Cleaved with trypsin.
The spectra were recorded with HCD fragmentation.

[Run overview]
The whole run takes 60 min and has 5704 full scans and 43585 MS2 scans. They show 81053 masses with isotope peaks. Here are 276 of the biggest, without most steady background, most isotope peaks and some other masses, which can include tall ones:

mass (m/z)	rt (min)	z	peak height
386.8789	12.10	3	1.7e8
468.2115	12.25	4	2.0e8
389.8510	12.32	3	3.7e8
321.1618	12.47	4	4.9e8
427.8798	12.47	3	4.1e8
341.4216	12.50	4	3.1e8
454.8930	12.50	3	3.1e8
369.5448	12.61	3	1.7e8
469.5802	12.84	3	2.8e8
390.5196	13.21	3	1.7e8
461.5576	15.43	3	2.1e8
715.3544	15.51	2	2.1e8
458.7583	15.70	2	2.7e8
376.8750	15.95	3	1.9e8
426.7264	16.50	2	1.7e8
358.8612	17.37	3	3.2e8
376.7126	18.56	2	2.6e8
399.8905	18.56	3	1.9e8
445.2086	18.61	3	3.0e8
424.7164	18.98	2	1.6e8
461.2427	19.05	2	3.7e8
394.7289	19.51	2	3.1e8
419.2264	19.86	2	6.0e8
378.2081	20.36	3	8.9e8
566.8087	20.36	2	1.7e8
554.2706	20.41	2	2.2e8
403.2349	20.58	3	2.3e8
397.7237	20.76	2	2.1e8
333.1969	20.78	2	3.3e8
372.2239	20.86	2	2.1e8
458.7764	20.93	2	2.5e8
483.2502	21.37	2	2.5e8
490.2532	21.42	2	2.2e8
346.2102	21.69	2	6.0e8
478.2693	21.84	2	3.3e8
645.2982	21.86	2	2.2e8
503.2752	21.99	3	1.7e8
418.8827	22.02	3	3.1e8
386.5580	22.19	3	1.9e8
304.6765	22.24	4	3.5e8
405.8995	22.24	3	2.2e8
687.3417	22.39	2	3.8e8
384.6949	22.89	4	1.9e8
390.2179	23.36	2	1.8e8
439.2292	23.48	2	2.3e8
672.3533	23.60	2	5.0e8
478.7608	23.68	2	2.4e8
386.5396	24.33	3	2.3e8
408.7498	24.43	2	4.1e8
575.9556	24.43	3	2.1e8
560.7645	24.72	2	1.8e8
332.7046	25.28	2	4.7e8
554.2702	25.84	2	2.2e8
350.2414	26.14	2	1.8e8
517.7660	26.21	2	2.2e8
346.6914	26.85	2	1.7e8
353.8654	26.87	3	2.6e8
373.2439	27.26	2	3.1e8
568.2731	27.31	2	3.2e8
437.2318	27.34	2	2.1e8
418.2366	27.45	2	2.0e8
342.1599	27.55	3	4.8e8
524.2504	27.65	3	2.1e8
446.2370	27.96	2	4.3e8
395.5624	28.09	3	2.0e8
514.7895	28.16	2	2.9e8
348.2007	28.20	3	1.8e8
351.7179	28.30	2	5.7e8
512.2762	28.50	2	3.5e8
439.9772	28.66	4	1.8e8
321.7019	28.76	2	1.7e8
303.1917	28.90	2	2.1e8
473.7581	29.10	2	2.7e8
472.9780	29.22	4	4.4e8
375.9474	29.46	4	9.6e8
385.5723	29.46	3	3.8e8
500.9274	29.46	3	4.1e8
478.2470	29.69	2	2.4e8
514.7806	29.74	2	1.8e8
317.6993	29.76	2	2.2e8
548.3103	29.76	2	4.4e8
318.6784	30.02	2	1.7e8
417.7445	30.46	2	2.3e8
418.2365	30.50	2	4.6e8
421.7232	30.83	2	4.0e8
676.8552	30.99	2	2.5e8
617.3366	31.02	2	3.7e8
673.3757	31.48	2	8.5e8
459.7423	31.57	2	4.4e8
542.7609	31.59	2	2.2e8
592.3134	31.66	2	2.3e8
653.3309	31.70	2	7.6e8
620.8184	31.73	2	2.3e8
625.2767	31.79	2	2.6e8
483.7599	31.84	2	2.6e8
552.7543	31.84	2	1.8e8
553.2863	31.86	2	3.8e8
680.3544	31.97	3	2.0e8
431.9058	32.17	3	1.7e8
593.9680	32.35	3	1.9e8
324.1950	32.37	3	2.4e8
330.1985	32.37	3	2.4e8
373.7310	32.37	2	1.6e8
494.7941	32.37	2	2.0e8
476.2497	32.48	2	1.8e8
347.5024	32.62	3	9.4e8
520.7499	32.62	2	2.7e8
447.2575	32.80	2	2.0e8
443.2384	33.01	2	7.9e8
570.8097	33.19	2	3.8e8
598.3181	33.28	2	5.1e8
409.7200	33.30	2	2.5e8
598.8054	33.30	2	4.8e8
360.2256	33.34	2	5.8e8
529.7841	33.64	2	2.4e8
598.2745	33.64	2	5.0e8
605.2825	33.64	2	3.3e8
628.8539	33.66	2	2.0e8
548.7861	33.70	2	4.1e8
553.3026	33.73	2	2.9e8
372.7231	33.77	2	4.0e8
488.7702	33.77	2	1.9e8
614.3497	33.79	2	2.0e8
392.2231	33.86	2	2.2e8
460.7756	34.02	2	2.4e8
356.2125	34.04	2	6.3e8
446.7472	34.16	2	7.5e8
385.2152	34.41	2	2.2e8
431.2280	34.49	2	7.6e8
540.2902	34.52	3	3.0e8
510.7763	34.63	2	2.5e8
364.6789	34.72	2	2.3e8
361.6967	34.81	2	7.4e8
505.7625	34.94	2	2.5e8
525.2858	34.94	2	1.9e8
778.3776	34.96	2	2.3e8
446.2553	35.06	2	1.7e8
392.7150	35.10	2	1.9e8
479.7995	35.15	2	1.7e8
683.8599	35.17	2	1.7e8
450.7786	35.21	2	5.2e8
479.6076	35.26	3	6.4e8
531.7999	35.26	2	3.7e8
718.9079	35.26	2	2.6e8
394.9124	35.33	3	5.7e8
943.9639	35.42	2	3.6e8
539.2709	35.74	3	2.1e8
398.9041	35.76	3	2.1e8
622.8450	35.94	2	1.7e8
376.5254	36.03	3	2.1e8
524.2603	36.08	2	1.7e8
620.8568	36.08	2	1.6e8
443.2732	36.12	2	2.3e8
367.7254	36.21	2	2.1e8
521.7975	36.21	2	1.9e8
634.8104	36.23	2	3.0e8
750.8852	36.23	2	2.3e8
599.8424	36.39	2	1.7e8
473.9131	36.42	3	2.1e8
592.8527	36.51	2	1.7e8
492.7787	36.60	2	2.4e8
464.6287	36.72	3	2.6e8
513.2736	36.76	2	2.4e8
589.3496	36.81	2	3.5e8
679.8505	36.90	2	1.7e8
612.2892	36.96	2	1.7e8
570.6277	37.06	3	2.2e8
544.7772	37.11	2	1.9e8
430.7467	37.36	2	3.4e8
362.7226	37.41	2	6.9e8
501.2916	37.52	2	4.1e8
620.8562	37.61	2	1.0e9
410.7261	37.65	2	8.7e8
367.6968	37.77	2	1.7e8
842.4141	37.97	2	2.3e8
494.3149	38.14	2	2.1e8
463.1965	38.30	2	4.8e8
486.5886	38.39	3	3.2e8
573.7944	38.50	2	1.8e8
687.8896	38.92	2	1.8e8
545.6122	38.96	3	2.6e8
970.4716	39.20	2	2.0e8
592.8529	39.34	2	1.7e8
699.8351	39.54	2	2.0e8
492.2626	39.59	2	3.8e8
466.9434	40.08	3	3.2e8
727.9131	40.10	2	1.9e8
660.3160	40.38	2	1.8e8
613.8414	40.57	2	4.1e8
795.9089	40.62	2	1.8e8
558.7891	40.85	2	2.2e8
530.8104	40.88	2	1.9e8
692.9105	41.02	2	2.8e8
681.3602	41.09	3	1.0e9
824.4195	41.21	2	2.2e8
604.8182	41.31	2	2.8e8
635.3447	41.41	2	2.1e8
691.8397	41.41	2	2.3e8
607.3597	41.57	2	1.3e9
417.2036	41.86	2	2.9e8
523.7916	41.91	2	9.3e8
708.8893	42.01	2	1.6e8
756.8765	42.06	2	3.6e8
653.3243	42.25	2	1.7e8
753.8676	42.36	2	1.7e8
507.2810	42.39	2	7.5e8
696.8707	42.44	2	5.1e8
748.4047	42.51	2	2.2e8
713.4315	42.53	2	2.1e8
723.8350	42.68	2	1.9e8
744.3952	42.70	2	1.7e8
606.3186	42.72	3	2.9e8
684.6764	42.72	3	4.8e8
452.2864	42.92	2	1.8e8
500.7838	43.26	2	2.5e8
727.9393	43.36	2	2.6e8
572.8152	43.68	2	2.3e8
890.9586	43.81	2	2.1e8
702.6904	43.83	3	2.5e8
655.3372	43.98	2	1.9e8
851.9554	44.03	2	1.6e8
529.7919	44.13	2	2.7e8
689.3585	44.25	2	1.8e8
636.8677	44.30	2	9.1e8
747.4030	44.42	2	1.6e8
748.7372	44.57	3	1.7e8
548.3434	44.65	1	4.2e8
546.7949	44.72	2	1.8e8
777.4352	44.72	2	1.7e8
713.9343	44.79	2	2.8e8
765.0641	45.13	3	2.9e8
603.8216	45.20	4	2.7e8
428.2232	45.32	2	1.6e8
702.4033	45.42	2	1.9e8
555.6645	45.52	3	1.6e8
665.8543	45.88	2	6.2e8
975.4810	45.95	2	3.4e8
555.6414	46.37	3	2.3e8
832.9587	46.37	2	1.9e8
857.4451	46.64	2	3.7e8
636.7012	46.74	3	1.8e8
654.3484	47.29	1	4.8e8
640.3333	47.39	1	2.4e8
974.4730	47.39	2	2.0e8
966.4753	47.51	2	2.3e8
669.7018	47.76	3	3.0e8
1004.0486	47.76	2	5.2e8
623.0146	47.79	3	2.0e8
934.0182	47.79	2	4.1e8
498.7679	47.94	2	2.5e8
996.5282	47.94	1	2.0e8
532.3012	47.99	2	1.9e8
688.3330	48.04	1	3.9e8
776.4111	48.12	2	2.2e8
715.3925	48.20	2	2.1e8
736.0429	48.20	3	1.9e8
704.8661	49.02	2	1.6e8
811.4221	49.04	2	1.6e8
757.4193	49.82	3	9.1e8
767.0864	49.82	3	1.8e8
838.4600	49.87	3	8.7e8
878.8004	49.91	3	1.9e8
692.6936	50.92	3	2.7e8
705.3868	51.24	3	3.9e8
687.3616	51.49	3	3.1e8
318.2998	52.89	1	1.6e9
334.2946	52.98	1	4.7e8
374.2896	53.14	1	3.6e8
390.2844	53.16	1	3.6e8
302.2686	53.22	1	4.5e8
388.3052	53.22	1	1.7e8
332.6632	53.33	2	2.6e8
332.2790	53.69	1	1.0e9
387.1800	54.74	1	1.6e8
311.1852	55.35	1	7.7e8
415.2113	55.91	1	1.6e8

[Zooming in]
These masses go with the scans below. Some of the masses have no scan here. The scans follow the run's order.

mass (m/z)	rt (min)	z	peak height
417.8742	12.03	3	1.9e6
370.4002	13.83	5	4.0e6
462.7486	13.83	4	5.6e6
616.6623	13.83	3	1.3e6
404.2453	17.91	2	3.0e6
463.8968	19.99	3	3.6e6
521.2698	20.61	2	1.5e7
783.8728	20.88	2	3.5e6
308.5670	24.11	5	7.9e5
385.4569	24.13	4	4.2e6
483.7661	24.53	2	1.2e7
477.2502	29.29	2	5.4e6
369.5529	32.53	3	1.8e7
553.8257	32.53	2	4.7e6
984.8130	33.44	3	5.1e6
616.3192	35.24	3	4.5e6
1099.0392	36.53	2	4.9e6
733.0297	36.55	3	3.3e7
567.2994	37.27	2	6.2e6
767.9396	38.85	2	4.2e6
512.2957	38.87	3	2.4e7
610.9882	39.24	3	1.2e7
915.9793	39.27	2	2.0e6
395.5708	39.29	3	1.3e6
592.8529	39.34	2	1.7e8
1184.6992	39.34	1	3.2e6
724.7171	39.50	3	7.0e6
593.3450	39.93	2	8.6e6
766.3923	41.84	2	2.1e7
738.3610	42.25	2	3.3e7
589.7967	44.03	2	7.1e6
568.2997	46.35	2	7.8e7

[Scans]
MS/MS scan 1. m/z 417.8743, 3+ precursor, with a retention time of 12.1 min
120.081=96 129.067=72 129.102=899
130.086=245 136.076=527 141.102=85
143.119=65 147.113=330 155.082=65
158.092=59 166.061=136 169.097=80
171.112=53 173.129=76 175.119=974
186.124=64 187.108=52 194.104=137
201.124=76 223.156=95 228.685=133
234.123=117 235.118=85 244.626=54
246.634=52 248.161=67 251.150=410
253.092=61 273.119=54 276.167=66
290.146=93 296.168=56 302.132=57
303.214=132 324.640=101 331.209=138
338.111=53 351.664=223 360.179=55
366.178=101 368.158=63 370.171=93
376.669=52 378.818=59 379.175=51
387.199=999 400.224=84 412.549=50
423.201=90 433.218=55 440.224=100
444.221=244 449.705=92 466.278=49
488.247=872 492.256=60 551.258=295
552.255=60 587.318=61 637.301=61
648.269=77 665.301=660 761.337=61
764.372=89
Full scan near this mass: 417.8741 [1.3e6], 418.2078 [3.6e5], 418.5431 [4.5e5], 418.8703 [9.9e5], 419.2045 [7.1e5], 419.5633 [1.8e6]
Peak assignments:
175.119 → y1
290.146 → y2
387.199 → y3
194.104 → y3 2+
488.247 → y4
244.626 → y4 2+
587.318 → y5
251.150 → b2
366.178 → b3
423.201 → b4
551.258 → b5
665.301 → b6
764.372 → b7
158.092 → y1-NH3
273.119 → y2-NH3
370.171 → y3-NH3
648.269 → b6-NH3
324.640 → b6-NH3 2+
223.156 → a2
173.129 → int VT-CO
201.124 → int VT
253.092 → int HN[Deamidated]
Match: LHN[Deamidated]GQNVTPDR
Confidence: very strong
Alternatives: none in contention

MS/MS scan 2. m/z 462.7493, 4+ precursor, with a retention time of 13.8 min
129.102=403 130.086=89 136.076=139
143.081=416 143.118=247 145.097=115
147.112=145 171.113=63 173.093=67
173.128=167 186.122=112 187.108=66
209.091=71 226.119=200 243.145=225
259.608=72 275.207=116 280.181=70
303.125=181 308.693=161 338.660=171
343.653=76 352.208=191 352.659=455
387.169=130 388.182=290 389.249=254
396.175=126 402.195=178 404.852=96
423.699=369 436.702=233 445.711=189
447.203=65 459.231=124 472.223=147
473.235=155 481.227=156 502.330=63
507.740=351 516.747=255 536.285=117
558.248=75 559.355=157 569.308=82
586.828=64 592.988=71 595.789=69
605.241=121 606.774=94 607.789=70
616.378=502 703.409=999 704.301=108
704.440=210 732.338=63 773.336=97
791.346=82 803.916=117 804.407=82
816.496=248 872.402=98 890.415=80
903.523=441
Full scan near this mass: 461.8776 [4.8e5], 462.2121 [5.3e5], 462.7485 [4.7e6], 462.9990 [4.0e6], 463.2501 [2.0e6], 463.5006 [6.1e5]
Peak assignments:
147.112 → y1
275.207 → y2
389.249 → y3
502.330 → y4
559.355 → y5
280.181 → y5 2+
616.378 → y6
308.693 → y6 2+
703.409 → y7
352.208 → y7 2+
816.496 → y8
903.523 → y9
803.916 → y15 2+
536.285 → y15 3+
569.308 → y16 3+
592.988 → y17 3+
143.081 → b2
732.338 → b7
423.699 → b8 2+
473.235 → b9 2+
516.747 → b10 2+
129.102 → y1-H2O
130.086 → y1-NH3
507.740 → b10-H2O 2+
143.118 → int AV-CO
171.113 → int AV
187.108 → int VS
243.145 → int NK
Match: AAVSHEHNVSLSGGINKK
Confidence: very strong
Alternatives: none in contention

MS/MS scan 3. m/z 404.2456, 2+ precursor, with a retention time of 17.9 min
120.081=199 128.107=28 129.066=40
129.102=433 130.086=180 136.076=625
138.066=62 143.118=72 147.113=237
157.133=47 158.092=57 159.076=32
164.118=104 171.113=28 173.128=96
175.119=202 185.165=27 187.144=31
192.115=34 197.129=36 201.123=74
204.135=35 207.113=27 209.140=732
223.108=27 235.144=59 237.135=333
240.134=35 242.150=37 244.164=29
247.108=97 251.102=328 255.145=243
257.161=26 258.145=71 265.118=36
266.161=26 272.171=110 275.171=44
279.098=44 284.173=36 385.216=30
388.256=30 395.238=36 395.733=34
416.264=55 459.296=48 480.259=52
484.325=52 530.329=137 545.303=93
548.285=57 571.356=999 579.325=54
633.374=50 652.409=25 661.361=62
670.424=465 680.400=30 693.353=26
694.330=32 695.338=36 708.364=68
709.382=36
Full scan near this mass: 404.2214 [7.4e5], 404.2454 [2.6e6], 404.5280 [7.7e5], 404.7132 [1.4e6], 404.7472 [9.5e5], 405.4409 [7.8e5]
Peak assignments:
175.119 → y1
272.171 → y2
484.325 → y4
571.356 → y5
670.424 → y6
237.135 → b2
633.374 → b6
158.092 → y1-NH3
255.145 → y2-NH3
652.409 → y6-H2O
209.140 → a2
395.238 → parent-H2O 2+
395.733 → parent-NH3 2+
173.128 → int SL-CO
197.129 → int VP
201.123 → int SL
Match: HVSLVPR
Confidence: very strong
Alternatives: none in contention

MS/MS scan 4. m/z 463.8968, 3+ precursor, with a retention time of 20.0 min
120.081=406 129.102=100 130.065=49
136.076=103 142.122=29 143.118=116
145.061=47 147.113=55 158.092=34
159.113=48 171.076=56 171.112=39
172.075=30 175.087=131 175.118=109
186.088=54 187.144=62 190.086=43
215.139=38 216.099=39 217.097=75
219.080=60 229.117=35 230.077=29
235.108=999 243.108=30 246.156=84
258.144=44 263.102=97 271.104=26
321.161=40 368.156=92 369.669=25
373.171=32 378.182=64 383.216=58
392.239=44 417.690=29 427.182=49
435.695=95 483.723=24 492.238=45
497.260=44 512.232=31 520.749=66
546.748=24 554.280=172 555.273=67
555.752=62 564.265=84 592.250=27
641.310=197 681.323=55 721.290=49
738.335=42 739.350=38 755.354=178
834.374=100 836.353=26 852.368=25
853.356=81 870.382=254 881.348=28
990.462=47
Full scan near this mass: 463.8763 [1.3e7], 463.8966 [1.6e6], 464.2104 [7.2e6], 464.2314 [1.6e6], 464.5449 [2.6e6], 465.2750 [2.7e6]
Peak assignments:
271.104 → y2
368.156 → y3
592.250 → y5
721.290 → y6
834.374 → y7
417.690 → y7 2+
990.462 → y9
215.139 → b2
187.144 → a2
Match: ITNAGVLESHPHD
Confidence: strong
Alternatives: none in contention

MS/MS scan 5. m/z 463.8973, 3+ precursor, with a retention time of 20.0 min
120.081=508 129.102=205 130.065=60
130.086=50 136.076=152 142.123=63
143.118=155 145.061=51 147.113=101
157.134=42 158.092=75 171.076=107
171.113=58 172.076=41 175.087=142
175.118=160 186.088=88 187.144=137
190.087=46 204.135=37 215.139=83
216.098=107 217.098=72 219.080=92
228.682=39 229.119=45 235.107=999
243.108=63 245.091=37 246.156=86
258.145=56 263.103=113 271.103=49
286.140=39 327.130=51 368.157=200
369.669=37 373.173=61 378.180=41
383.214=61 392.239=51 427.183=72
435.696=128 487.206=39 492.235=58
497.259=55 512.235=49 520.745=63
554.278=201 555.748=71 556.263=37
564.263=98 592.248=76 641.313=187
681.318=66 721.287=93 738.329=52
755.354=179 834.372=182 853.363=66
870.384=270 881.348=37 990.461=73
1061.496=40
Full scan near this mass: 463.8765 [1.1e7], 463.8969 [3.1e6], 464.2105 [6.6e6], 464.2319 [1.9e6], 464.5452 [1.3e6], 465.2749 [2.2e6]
The same precursor as scan 4 and at about the same time. Recurring here: scan 4's b2, y2, y3, y5, y6, y7 and y9.
Peak assignments:
271.103 → y2
368.157 → y3
592.248 → y5
721.287 → y6
834.372 → y7
990.461 → y9
1061.496 → y10
215.139 → b2
487.206 → y4-H2O
187.144 → a2
Match: ITNAGVLESHPHD
Confidence: strong
Alternatives: none in contention

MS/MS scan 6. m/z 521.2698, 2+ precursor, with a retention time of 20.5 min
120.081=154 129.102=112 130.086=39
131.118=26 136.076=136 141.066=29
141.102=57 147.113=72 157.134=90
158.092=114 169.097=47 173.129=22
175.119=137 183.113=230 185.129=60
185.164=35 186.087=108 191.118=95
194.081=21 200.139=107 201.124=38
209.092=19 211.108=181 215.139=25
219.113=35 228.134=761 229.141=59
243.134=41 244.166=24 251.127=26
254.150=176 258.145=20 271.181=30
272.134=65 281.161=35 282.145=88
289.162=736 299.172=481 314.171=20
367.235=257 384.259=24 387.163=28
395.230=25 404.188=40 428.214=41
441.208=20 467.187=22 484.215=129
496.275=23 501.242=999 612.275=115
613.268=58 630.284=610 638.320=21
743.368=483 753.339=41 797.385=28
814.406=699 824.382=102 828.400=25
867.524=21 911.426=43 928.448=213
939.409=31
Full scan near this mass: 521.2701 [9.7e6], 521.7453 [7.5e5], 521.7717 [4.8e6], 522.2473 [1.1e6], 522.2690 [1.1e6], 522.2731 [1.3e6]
Peak assignments:
175.119 → y1
289.162 → y2
404.188 → y3
501.242 → y4
251.127 → y4 2+
630.284 → y5
743.368 → y6
814.406 → y7
928.448 → y8
228.134 → b2
299.172 → b3
158.092 → y1-NH3
272.134 → y2-NH3
387.163 → y3-NH3
484.215 → y4-NH3
612.275 → y5-H2O
797.385 → y7-NH3
911.426 → y8-NH3
211.108 → b2-NH3
281.161 → b3-H2O
282.145 → b3-NH3
395.230 → b4-NH3
200.139 → a2
157.134 → int AL-CO
185.129 → int AL
186.087 → int NA
215.139 → int LE-CO
243.134 → int LE
314.171 → int ALE
428.214 → int NALE
Match: LNALEPDNR
Confidence: very strong
Alternatives: none in contention

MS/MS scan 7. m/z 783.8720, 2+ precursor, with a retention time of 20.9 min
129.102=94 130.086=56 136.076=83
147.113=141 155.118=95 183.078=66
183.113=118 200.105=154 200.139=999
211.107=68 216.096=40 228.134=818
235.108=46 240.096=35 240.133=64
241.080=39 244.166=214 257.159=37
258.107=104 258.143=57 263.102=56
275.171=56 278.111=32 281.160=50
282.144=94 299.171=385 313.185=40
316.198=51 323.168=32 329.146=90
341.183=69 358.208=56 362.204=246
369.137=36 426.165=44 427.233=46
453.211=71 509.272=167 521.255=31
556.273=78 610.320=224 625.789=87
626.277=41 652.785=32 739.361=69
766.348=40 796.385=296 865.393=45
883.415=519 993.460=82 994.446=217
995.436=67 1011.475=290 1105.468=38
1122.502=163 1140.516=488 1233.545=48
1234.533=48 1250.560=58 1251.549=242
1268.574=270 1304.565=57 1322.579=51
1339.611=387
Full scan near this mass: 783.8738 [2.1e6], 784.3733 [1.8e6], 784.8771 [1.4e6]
Peak assignments:
147.113 → y1
275.171 → y2
362.204 → y3
509.272 → y4
610.320 → y5
739.361 → y6
796.385 → y7
883.415 → y8
1011.475 → y9
1140.516 → y10
1268.574 → y11
1339.611 → y12
228.134 → b2
299.171 → b3
427.233 → b4
556.273 → b5
129.102 → y1-H2O
130.086 → y1-NH3
257.159 → y2-H2O
258.143 → y2-NH3
993.460 → y9-H2O
994.446 → y9-NH3
1122.502 → y10-H2O
1250.560 → y11-H2O
1251.549 → y11-NH3
625.789 → y11-H2O 2+
626.277 → y11-NH3 2+
1322.579 → y12-NH3
211.107 → b2-NH3
281.160 → b3-H2O
282.144 → b3-NH3
200.139 → a2
200.105 → int AQ
216.096 → int QS
235.108 → int FS
240.096 → int QE-H2O
258.107 → int QE
313.185 → int LAQ
329.146 → int AQE
Match: NLAQEQSGETFSQK
Confidence: very strong
Alternatives: none in contention

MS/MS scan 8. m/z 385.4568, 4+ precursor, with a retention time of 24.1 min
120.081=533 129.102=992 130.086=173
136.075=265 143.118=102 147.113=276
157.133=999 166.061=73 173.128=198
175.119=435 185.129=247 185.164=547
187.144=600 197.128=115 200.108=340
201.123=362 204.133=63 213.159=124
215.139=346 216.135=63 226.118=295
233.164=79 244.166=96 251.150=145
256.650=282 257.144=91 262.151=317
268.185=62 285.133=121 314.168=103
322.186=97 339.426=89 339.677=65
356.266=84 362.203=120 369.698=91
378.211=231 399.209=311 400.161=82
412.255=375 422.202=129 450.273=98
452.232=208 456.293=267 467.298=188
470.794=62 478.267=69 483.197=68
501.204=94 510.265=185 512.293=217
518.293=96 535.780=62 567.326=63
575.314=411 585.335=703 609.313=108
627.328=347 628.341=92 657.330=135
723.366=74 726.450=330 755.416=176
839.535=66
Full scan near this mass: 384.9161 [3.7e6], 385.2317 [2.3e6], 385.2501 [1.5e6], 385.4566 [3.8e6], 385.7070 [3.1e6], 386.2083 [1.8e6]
Peak assignments:
175.119 → y1
262.151 → y2
399.209 → y3
200.108 → y3 2+
512.293 → y4
256.650 → y4 2+
627.328 → y5
314.168 → y5 2+
755.416 → y6
378.211 → y6 2+
478.267 → y8 2+
535.780 → y9 2+
609.313 → y10 2+
452.232 → y11 3+
339.426 → y11 4+
185.129 → b2
322.186 → b3
369.698 → y6-NH3 2+
157.133 → a2
400.161 → int HFD
120.081 → Imm-F
339.677 → y11 4+ iso1
Match: ALHFDTVKDIHSR
Confidence: very strong
Alternatives: none in contention

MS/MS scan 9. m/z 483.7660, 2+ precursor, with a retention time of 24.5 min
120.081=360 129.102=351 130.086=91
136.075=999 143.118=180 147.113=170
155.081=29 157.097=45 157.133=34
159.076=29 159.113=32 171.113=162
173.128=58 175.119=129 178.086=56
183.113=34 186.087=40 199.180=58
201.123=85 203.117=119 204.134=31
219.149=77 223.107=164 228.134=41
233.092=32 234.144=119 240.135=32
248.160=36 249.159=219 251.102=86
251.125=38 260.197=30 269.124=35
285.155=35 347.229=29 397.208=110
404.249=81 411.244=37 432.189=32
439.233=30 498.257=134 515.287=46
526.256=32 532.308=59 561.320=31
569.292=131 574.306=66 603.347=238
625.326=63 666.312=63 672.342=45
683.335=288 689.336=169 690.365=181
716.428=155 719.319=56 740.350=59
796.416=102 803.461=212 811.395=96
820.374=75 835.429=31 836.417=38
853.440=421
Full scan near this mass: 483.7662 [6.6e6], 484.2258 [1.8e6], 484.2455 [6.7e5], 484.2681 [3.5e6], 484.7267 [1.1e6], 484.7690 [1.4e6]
Peak assignments:
147.113 → y1
234.144 → y2
397.208 → y3
498.257 → y4
569.292 → y5
683.335 → y6
796.416 → y7
853.440 → y8
171.113 → b2
129.102 → y1-H2O
130.086 → y1-NH3
666.312 → y6-NH3
835.429 → y8-H2O
836.417 → y8-NH3
143.118 → a2
186.087 → int NA
223.107 → int YS-CO
228.134 → int LN
233.092 → int YS-H2O
251.102 → int YS
285.155 → int GLN
136.075 → Imm-Y
Match: LGLNATYSK
Confidence: very strong
Alternatives: none in contention

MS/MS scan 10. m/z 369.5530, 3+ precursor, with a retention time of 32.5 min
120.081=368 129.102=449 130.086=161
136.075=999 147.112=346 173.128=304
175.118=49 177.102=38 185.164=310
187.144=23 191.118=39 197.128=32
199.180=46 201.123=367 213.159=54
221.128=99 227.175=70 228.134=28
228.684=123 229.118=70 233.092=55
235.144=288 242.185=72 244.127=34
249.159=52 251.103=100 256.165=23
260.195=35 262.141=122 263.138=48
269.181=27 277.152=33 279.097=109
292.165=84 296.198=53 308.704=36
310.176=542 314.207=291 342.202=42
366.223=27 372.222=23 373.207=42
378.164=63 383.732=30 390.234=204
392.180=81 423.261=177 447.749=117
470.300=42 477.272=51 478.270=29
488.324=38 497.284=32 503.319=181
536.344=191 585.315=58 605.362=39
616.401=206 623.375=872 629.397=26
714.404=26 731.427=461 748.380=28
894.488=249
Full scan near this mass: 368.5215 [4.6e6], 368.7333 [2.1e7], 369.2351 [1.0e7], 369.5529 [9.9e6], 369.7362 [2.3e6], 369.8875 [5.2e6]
Peak assignments:
147.112 → y1
262.141 → y2
390.234 → y3
503.319 → y4
616.401 → y5
308.704 → y5 2+
731.427 → y6
366.223 → y6 2+
894.488 → y7
447.749 → y7 2+
497.284 → y8 2+
213.159 → b2
423.261 → b7 2+
129.102 → y1-H2O
130.086 → y1-NH3
244.127 → y2-H2O
372.222 → y3-H2O
373.207 → y3-NH3
714.404 → y6-NH3
185.164 → a2
199.180 → int LL-CO
201.123 → int DL-CO
227.175 → int LL
229.118 → int DL
235.144 → int VY-CO
242.185 → int LK
251.103 → int YD-CO
263.138 → int VY
279.097 → int YD
342.202 → int DLL
378.164 → int VYD
392.180 → int YDL
136.075 → Imm-Y
Match: IVYDLLKDK
Confidence: very strong
Alternatives: none in contention

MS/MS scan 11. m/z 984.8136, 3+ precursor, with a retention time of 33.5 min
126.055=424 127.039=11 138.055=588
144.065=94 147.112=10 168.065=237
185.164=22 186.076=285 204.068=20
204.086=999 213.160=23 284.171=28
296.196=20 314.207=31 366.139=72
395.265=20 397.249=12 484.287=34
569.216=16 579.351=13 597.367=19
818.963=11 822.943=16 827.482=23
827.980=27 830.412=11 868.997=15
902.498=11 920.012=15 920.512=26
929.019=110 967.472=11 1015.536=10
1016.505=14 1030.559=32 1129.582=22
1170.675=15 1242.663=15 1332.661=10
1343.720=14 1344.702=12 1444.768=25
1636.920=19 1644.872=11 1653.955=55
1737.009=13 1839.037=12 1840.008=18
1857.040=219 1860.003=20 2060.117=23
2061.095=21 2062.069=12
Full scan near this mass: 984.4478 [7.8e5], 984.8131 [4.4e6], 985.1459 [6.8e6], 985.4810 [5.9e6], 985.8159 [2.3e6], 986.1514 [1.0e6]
Peak assignments:
147.112 → y1
284.171 → y2
484.287 → y4
597.367 → y5
213.160 → b2
314.207 → b3
1170.675 → b11
296.196 → b3-H2O
395.265 → b4-H2O
185.164 → a2
138.055 → oxonium HexNAc fragment
144.065 → oxonium HexNAc fragment
168.065 → oxonium HexNAc-2H2O
186.076 → oxonium HexNAc-H2O
204.086 → oxonium HexNAc
366.139 → oxonium HexHexNAc
827.482 → Y0 2+
929.019 → Y1 2+
1030.559 → Y2 2+
1653.955 → Y0
1857.040 → Y1
2060.117 → Y2
827.980 → Y0 2+ iso1
Match: LVTVTTLNTN[Glycan:HexNAc4Hex3]ISIHK
Confidence: strong
Alternatives: none in contention

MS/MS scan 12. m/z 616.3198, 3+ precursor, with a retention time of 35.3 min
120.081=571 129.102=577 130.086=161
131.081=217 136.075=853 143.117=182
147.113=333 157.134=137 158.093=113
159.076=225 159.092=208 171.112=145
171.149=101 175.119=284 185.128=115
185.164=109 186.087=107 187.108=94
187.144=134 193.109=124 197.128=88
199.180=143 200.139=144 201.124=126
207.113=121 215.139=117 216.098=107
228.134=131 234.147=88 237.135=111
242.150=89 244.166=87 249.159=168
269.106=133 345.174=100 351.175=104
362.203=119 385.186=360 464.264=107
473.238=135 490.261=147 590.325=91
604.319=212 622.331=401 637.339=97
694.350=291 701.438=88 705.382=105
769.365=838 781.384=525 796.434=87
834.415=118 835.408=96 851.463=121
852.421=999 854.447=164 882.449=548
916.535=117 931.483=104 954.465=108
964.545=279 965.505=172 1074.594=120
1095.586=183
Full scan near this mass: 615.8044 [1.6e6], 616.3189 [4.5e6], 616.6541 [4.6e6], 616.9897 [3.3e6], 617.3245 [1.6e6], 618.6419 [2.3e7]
Peak assignments:
147.113 → y1
234.147 → y2
362.203 → y3
490.261 → y4
694.350 → y6
781.384 → y7
852.421 → y8
965.505 → y9
237.135 → b2
351.175 → b3
464.264 → b4
622.331 → b6
769.365 → b7
385.186 → b7 2+
882.449 → b8
129.102 → y1-H2O
130.086 → y1-NH3
345.174 → y3-NH3
473.238 → y4-NH3
834.415 → y8-H2O
604.319 → b6-H2O
131.081 → int SA-CO
157.134 → int IA-CO
159.076 → int SA
185.128 → int IA
200.139 → int NL-CO
201.124 → int LS
216.098 → int QS
228.134 → int NL
120.081 → Imm-F
Match: VHNLSAM[Oxidation]LIASGFQQSK
Confidence: very strong
Alternatives: none in contention

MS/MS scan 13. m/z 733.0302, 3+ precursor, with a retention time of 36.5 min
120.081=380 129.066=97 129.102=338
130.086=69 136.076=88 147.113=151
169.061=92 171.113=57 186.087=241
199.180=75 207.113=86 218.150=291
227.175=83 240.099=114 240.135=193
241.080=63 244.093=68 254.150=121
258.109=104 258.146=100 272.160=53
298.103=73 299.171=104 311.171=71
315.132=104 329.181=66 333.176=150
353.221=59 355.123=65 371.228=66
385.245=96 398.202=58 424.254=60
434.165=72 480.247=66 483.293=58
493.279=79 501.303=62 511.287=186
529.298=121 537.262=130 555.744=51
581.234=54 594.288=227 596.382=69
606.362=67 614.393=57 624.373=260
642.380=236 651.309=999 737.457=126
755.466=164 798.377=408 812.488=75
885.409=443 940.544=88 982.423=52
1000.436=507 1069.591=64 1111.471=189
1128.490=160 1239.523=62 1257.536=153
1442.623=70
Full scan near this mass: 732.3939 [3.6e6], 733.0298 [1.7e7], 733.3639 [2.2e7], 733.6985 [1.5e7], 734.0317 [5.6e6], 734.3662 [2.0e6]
Peak assignments:
147.113 → y1
218.150 → y2
333.176 → y3
480.247 → y4
537.262 → y5
594.288 → y6
651.309 → y7
798.377 → y8
885.409 → y9
1000.436 → y10
1128.490 → y11
1257.536 → y12
1442.623 → y14
258.146 → b2
329.181 → b3
529.298 → b5
642.380 → b6
755.466 → b7
812.488 → b8
940.544 → b9
1069.591 → b10
129.102 → y1-H2O
130.086 → y1-NH3
982.423 → y10-H2O
1111.471 → y11-NH3
555.744 → y11-H2O 2+
1239.523 → y12-H2O
240.135 → b2-H2O
311.171 → b3-H2O
398.202 → b4-H2O
511.287 → b5-H2O
624.373 → b6-H2O
737.457 → b7-H2O
501.303 → a5
171.113 → int LG
186.087 → int GQ
199.180 → int II-CO
227.175 → int II
240.099 → int QE-H2O
244.093 → int QD
254.150 → int ASI-H2O
258.109 → int QE
272.160 → int ASI
299.171 → int LGQ
315.132 → int GQE
385.245 → int ASII
120.081 → Imm-F
Match: EKASIILGQEQDSFGGGFDAK
Confidence: very strong
Alternatives: none in contention

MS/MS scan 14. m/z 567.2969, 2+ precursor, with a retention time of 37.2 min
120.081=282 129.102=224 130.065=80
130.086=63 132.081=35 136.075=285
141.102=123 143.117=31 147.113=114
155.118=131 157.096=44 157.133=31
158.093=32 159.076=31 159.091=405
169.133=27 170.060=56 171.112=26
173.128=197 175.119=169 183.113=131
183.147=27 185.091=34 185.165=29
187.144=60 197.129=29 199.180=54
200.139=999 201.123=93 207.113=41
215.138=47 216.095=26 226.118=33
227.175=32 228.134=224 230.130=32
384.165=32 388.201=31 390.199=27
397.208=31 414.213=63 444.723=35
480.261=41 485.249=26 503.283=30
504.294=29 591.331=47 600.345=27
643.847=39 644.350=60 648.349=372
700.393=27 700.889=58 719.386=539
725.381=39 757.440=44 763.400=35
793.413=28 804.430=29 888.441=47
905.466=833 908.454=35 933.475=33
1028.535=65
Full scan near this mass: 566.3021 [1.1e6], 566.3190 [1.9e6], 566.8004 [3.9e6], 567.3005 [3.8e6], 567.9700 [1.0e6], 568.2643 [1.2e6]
Peak assignments:
147.113 → y1
390.199 → y4
503.283 → y5
804.430 → y8
933.475 → y9
201.123 → b2
129.102 → y1-H2O
130.086 → y1-NH3
183.113 → b2-H2O
173.128 → a2
Match: SLEAMVIDAGK
Confidence: moderate
Alternatives: none in contention
Apparently also in the isolation window: NIWAGSVMVR (2+), giving y1 175.119, b2 228.134, b3 414.213, b4 485.249, y4 504.294, y5 591.331, y6 648.349, y7 719.386, y8 905.466

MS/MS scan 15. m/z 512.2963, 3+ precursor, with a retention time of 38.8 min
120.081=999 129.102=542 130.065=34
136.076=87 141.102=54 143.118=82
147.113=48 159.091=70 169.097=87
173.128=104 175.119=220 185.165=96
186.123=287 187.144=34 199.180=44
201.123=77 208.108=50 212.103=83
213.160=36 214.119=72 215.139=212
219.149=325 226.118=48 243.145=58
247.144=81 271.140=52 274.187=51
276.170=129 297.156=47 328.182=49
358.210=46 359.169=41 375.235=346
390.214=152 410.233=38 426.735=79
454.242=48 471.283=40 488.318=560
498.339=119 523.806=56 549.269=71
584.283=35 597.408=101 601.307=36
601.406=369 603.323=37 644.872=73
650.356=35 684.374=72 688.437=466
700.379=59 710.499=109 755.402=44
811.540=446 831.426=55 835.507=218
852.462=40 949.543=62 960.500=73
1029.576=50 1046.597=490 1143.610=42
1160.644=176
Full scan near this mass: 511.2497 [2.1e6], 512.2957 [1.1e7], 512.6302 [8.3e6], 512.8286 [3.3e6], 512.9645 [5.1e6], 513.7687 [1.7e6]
Peak assignments:
175.119 → y1
274.187 → y2
488.318 → y4
601.406 → y5
688.437 → y6
835.507 → y7
949.543 → y8
1046.597 → y9
523.806 → y9 2+
644.872 → y11 2+
247.144 → b2
375.235 → b3
700.379 → b6
1160.644 → b10
1029.576 → y9-NH3
358.210 → b3-NH3
1143.610 → b10-NH3
219.149 → a2
173.128 → int SL-CO
187.144 → int LT-CO
201.123 → int SL
212.103 → int NP
215.139 → int LT
243.145 → int KN
276.170 → int FK
359.169 → int PNF
390.214 → int FKN
454.242 → int KNPN
120.081 → Imm-F
Match: VFKNPNFSLLTVR
Confidence: very strong
Alternatives: none in contention

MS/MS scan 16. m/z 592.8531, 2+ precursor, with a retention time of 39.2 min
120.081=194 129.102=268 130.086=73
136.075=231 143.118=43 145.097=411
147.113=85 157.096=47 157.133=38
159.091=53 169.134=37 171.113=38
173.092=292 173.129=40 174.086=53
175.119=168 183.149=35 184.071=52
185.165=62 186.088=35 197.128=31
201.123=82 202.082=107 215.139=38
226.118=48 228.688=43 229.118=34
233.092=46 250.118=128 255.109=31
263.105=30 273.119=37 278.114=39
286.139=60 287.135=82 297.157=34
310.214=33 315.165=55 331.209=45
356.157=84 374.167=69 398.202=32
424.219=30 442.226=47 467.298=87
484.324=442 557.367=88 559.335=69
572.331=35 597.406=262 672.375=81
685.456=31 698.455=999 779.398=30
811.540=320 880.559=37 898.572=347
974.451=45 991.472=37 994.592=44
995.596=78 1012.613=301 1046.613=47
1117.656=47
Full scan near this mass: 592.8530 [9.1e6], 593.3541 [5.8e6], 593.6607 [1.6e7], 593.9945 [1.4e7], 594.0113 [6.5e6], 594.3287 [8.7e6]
Peak assignments:
175.119 → y1
484.324 → y4
597.406 → y5
698.455 → y6
811.540 → y7
898.572 → y8
1012.613 → y9
173.092 → b2
287.135 → b3
374.167 → b4
467.298 → y4-NH3
880.559 → y8-H2O
995.596 → y9-NH3
356.157 → b4-H2O
145.097 → a2
169.134 → int PV-CO
173.129 → int SL-CO
174.086 → int NS-CO
184.071 → int NS-H2O
186.088 → int AN
197.128 → int PV
201.123 → int SL
202.082 → int NS
215.139 → int LT
255.109 → int ANS-H2O
273.119 → int ANS
297.157 → int NSL-H2O
310.214 → int LPV
315.165 → int NSL
Match: TANSLTLPVLR
Confidence: very strong
Alternatives: none in contention

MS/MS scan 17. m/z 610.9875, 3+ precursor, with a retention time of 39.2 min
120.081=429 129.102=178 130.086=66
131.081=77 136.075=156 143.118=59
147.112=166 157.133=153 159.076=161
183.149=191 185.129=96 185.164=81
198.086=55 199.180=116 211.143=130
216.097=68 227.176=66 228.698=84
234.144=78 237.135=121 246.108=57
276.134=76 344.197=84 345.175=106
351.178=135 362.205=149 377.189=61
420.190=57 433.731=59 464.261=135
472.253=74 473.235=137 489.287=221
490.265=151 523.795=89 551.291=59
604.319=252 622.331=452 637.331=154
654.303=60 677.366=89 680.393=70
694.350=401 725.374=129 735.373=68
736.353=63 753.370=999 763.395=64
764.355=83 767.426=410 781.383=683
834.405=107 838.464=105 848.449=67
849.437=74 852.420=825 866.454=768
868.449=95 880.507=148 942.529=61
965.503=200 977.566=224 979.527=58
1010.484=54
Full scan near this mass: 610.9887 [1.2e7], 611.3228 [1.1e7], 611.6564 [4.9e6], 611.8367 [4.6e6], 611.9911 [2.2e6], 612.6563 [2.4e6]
Compared with scan 12, this peptide measures about 16.00 Da lighter. Shared peaks include scan 12's y1, y2, y3, y4, y6, y7, y8 and y9. Moved by the same mass, divided by the ion's charge: that scan's b7 to 753.370, b7 2+ to 377.189, b8 to 866.454.
Peak assignments:
147.112 → y1
234.144 → y2
362.205 → y3
490.265 → y4
637.331 → y5
694.350 → y6
781.383 → y7
852.420 → y8
965.503 → y9
237.135 → b2
351.178 → b3
464.261 → b4
551.291 → b5
622.331 → b6
753.370 → b7
377.189 → b7 2+
866.454 → b8
433.731 → b8 2+
735.373 → b14 2+
129.102 → y1-H2O
130.086 → y1-NH3
344.197 → y3-H2O
345.175 → y3-NH3
472.253 → y4-H2O
473.235 → y4-NH3
764.355 → y7-NH3
834.405 → y8-H2O
604.319 → b6-H2O
848.449 → b8-H2O
725.374 → a7
838.464 → a8
131.081 → int SA-CO
157.133 → int IA-CO
159.076 → int SA
185.129 → int IA
198.086 → int QS-H2O
199.180 → int LI-CO
216.097 → int QS
227.176 → int LI
276.134 → int FQ
420.190 → int SGFQ
120.081 → Imm-F
Match: VHNLSAMLIASGFQQSK
Confidence: very strong
Alternatives: none in contention

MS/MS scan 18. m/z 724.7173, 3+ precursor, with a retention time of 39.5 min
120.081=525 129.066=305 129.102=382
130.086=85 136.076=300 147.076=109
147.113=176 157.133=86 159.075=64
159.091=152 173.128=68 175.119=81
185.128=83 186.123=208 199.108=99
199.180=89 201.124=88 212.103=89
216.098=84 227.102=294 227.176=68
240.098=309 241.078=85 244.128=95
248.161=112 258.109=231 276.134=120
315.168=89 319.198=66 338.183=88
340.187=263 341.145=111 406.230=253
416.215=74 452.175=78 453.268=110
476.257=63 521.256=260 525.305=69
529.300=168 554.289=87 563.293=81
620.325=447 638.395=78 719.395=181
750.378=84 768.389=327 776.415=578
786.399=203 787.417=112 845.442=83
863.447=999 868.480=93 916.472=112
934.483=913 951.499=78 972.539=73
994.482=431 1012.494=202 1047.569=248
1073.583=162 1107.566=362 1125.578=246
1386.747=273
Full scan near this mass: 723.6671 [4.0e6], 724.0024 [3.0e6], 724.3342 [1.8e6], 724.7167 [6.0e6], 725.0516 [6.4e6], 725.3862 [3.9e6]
Peak assignments:
147.113 → y1
248.161 → y2
319.198 → y3
406.230 → y4
521.256 → y5
620.325 → y6
719.395 → y7
776.415 → y8
863.447 → y9
934.483 → y10
1047.569 → y11
1386.747 → y14
258.109 → b2
786.399 → b7
1012.494 → b9
1125.578 → b10
563.293 → b10 2+
129.102 → y1-H2O
130.086 → y1-NH3
845.442 → y9-H2O
916.472 → y10-H2O
240.098 → b2-H2O
341.145 → b3-H2O
768.389 → b7-H2O
994.482 → b9-H2O
1107.566 → b10-H2O
554.289 → b10-H2O 2+
157.133 → int LA-CO
159.075 → int AS
185.128 → int LA
186.123 → int GK
199.108 → int PE-CO
199.180 → int LL-CO
216.098 → int ASG
227.102 → int PE
227.176 → int LL
244.128 → int SGV
315.168 → int EGK
340.187 → int IPE
416.215 → int TEGK
453.268 → int IPEL
Match: EQTEGKIPELLASGVVDSATK
Confidence: very strong
Alternatives: none in contention

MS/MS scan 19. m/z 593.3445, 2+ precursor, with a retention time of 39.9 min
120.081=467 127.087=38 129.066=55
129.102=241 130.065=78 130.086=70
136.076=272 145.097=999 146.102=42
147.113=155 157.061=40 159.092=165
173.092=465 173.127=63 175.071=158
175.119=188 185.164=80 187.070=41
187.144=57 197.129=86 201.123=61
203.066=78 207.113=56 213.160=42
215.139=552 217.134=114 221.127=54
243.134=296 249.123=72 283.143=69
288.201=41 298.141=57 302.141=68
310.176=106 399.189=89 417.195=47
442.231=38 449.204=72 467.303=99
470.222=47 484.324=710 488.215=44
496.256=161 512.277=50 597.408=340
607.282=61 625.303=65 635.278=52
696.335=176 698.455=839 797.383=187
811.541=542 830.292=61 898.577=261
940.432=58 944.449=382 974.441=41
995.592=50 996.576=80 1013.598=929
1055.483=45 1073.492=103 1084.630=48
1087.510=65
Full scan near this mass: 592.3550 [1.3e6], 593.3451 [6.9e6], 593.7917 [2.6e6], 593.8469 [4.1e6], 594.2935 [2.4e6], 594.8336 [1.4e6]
Compared with scan 16, the neutral mass is about 0.98 Da heavier. Shared peaks include that scan's b2, y1, y4, y5, y6, y7 and y8. Shifted by that mass: scan 16's y9 to 1013.598.
Peak assignments:
175.119 → y1
288.201 → y2
484.324 → y4
597.408 → y5
698.455 → y6
811.541 → y7
898.577 → y8
1013.598 → y9
1084.630 → y10
173.092 → b2
995.592 → y9-H2O
996.576 → y9-NH3
470.222 → b5-H2O
145.097 → a2
173.127 → int SL-CO
175.071 → int N[Deamidated]S-CO
185.164 → int VL-CO
187.070 → int AN[Deamidated]
187.144 → int LT-CO
197.129 → int PV
201.123 → int SL
203.066 → int N[Deamidated]S
213.160 → int VL
215.139 → int LT
417.195 → int N[Deamidated]SLT
146.102 → a2 iso1
Match: TAN[Deamidated]SLTLPVLR
Confidence: very strong
Alternatives: none in contention

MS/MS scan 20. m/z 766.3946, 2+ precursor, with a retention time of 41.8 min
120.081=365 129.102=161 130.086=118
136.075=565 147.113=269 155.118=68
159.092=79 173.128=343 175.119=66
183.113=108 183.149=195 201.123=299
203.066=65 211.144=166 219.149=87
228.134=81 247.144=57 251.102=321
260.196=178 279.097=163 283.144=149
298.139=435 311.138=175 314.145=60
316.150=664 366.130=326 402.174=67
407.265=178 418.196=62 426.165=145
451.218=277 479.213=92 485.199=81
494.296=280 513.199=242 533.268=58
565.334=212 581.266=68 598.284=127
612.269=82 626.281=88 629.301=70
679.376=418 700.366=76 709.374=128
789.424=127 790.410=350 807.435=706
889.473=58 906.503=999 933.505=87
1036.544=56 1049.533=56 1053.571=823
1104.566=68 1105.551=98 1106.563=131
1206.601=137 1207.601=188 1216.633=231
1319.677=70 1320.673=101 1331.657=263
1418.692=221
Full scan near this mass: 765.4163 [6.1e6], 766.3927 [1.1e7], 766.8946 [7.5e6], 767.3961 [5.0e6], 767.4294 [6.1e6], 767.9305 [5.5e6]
Peak assignments:
147.113 → y1
260.196 → y2
407.265 → y3
494.296 → y4
565.334 → y5
679.376 → y6
807.435 → y7
906.503 → y8
1053.571 → y9
1216.633 → y10
1331.657 → y11
1418.692 → y12
201.123 → b2
316.150 → b3
479.213 → b4
626.281 → b5
129.102 → y1-H2O
130.086 → y1-NH3
789.424 → y7-H2O
790.410 → y7-NH3
889.473 → y8-NH3
1036.544 → y9-NH3
183.113 → b2-H2O
298.139 → b3-H2O
173.128 → a2
451.218 → a4
598.284 → a5
203.066 → int SD
219.149 → int FV-CO
228.134 → int VQ
247.144 → int FV
251.102 → int DY-CO
279.097 → int DY
283.144 → int YF-CO
311.138 → int YF
314.145 → int QNA
366.130 → int SDY
426.165 → int DYF
513.199 → int SDYF
120.081 → Imm-F
136.075 → Imm-Y
Match: LSDYFVQNASFLK
Confidence: very strong
Alternatives: none in contention

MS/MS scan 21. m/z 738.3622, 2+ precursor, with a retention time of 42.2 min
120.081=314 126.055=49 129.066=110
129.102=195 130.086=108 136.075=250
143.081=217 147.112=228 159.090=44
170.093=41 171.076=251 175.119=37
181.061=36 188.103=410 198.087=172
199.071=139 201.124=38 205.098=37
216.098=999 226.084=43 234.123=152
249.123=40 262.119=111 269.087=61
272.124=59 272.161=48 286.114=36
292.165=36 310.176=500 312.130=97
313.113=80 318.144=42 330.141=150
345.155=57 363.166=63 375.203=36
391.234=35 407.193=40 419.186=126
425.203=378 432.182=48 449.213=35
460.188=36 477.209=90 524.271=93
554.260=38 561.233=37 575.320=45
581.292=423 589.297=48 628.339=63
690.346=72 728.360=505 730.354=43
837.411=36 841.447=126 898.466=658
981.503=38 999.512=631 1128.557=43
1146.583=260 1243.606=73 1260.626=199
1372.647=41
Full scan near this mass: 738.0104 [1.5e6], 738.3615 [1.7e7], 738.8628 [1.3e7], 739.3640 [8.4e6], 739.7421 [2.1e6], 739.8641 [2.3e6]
Peak assignments:
147.112 → y1
310.176 → y2
425.203 → y3
524.271 → y4
581.292 → y5
728.360 → y6
841.447 → y7
898.466 → y8
999.512 → y9
1146.583 → y10
1260.626 → y11
216.098 → b2
330.141 → b3
477.209 → b4
129.102 → y1-H2O
130.086 → y1-NH3
292.165 → y2-H2O
407.193 → y3-H2O
981.503 → y9-H2O
1243.606 → y11-NH3
198.087 → b2-H2O
199.071 → b2-NH3
312.130 → b3-H2O
313.113 → b3-NH3
561.233 → b5-NH3
730.354 → b7-H2O
188.103 → a2
449.213 → a4
205.098 → int FG
234.123 → int NF-CO
249.123 → int FT
262.119 → int NF
272.124 → int GVD
272.161 → int TGL
345.155 → int TNF-H2O
363.166 → int TNF
375.203 → int GLFG
120.081 → Imm-F
136.075 → Imm-Y
Match: NTNFTGLFGVDYK
Confidence: very strong
Alternatives: none in contention

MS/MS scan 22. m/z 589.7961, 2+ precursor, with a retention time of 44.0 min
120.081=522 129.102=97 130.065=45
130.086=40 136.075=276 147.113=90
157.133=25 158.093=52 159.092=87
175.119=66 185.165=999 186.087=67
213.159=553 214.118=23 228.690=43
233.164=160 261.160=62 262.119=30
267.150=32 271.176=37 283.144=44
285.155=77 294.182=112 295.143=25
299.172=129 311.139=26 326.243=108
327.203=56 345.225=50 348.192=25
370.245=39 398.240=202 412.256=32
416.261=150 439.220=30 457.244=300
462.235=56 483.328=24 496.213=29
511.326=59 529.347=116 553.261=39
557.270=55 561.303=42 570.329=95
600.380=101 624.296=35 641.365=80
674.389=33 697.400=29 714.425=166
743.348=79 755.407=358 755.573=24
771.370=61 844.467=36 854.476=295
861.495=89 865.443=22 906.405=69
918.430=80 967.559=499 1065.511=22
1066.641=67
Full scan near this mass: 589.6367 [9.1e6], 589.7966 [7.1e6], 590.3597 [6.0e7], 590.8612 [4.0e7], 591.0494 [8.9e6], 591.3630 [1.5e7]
Peak assignments:
147.113 → y1
439.220 → y3
553.261 → y4
624.296 → y5
771.370 → y6
918.430 → y7
1065.511 → y8
261.160 → b2
129.102 → y1-H2O
130.086 → y1-NH3
233.164 → a2
120.081 → Imm-F
136.075 → Imm-Y
Match: LFFFANYEK
Confidence: very strong
Alternatives: none in contention

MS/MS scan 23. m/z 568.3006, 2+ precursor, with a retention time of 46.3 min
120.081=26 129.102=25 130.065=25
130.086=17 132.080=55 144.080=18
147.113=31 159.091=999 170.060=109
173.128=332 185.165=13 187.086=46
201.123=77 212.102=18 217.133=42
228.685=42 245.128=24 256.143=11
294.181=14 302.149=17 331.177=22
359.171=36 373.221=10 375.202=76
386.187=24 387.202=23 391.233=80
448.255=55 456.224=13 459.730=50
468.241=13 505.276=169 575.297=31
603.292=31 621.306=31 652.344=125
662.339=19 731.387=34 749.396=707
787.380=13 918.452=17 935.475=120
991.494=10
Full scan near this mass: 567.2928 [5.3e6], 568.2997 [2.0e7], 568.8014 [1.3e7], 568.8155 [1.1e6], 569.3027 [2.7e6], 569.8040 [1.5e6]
Peak assignments:
147.113 → y1
294.181 → y2
391.233 → y3
448.255 → y4
505.276 → y5
652.344 → y6
749.396 → y7
375.202 → y7 2+
935.475 → y8
468.241 → y8 2+
201.123 → b2
387.202 → b3
129.102 → y1-H2O
130.086 → y1-NH3
373.221 → y3-H2O
918.452 → y8-NH3
459.730 → y8-NH3 2+
173.128 → a2
212.102 → int GGP
217.133 → int PF-CO
245.128 → int PF
302.149 → int PFG
359.171 → int PFGG
456.224 → int PFGGP
603.292 → int PFGGPF
120.081 → Imm-F
159.091 → Imm-W
Match: SLWPFGGPFK
Confidence: very strong
Alternatives: none in contention

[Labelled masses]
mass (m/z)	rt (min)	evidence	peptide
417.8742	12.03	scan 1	LHN[Deamidated]GQNVTPDR
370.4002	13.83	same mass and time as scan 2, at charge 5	AAVSHEHNVSLSGGINKK
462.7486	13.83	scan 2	AAVSHEHNVSLSGGINKK
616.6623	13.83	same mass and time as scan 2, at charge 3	AAVSHEHNVSLSGGINKK
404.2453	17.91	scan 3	HVSLVPR
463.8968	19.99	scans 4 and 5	ITNAGVLESHPHD
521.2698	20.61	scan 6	LNALEPDNR
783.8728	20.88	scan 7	NLAQEQSGETFSQK
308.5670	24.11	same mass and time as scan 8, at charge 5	ALHFDTVKDIHSR
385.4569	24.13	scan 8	ALHFDTVKDIHSR
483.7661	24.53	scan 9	LGLNATYSK
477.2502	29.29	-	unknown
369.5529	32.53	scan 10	IVYDLLKDK
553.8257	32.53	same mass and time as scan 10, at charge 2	IVYDLLKDK
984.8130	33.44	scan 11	LVTVTTLNTN[Glycan:HexNAc4Hex3]ISIHK
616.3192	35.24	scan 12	VHNLSAM[Oxidation]LIASGFQQSK
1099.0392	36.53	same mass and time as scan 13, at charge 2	EKASIILGQEQDSFGGGFDAK
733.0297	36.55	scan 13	EKASIILGQEQDSFGGGFDAK
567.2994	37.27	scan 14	SLEAMVIDAGK (uncertain)
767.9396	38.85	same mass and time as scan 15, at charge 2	VFKNPNFSLLTVR
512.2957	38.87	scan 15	VFKNPNFSLLTVR
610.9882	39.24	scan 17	VHNLSAMLIASGFQQSK
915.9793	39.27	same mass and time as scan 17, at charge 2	VHNLSAMLIASGFQQSK
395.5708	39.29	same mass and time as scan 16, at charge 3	TANSLTLPVLR
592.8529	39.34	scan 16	TANSLTLPVLR
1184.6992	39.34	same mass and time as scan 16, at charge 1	TANSLTLPVLR
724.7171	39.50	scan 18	EQTEGKIPELLASGVVDSATK
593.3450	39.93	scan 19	TAN[Deamidated]SLTLPVLR
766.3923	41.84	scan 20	LSDYFVQNASFLK
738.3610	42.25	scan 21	NTNFTGLFGVDYK
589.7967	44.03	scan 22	LFFFANYEK
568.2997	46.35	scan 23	SLWPFGGPFK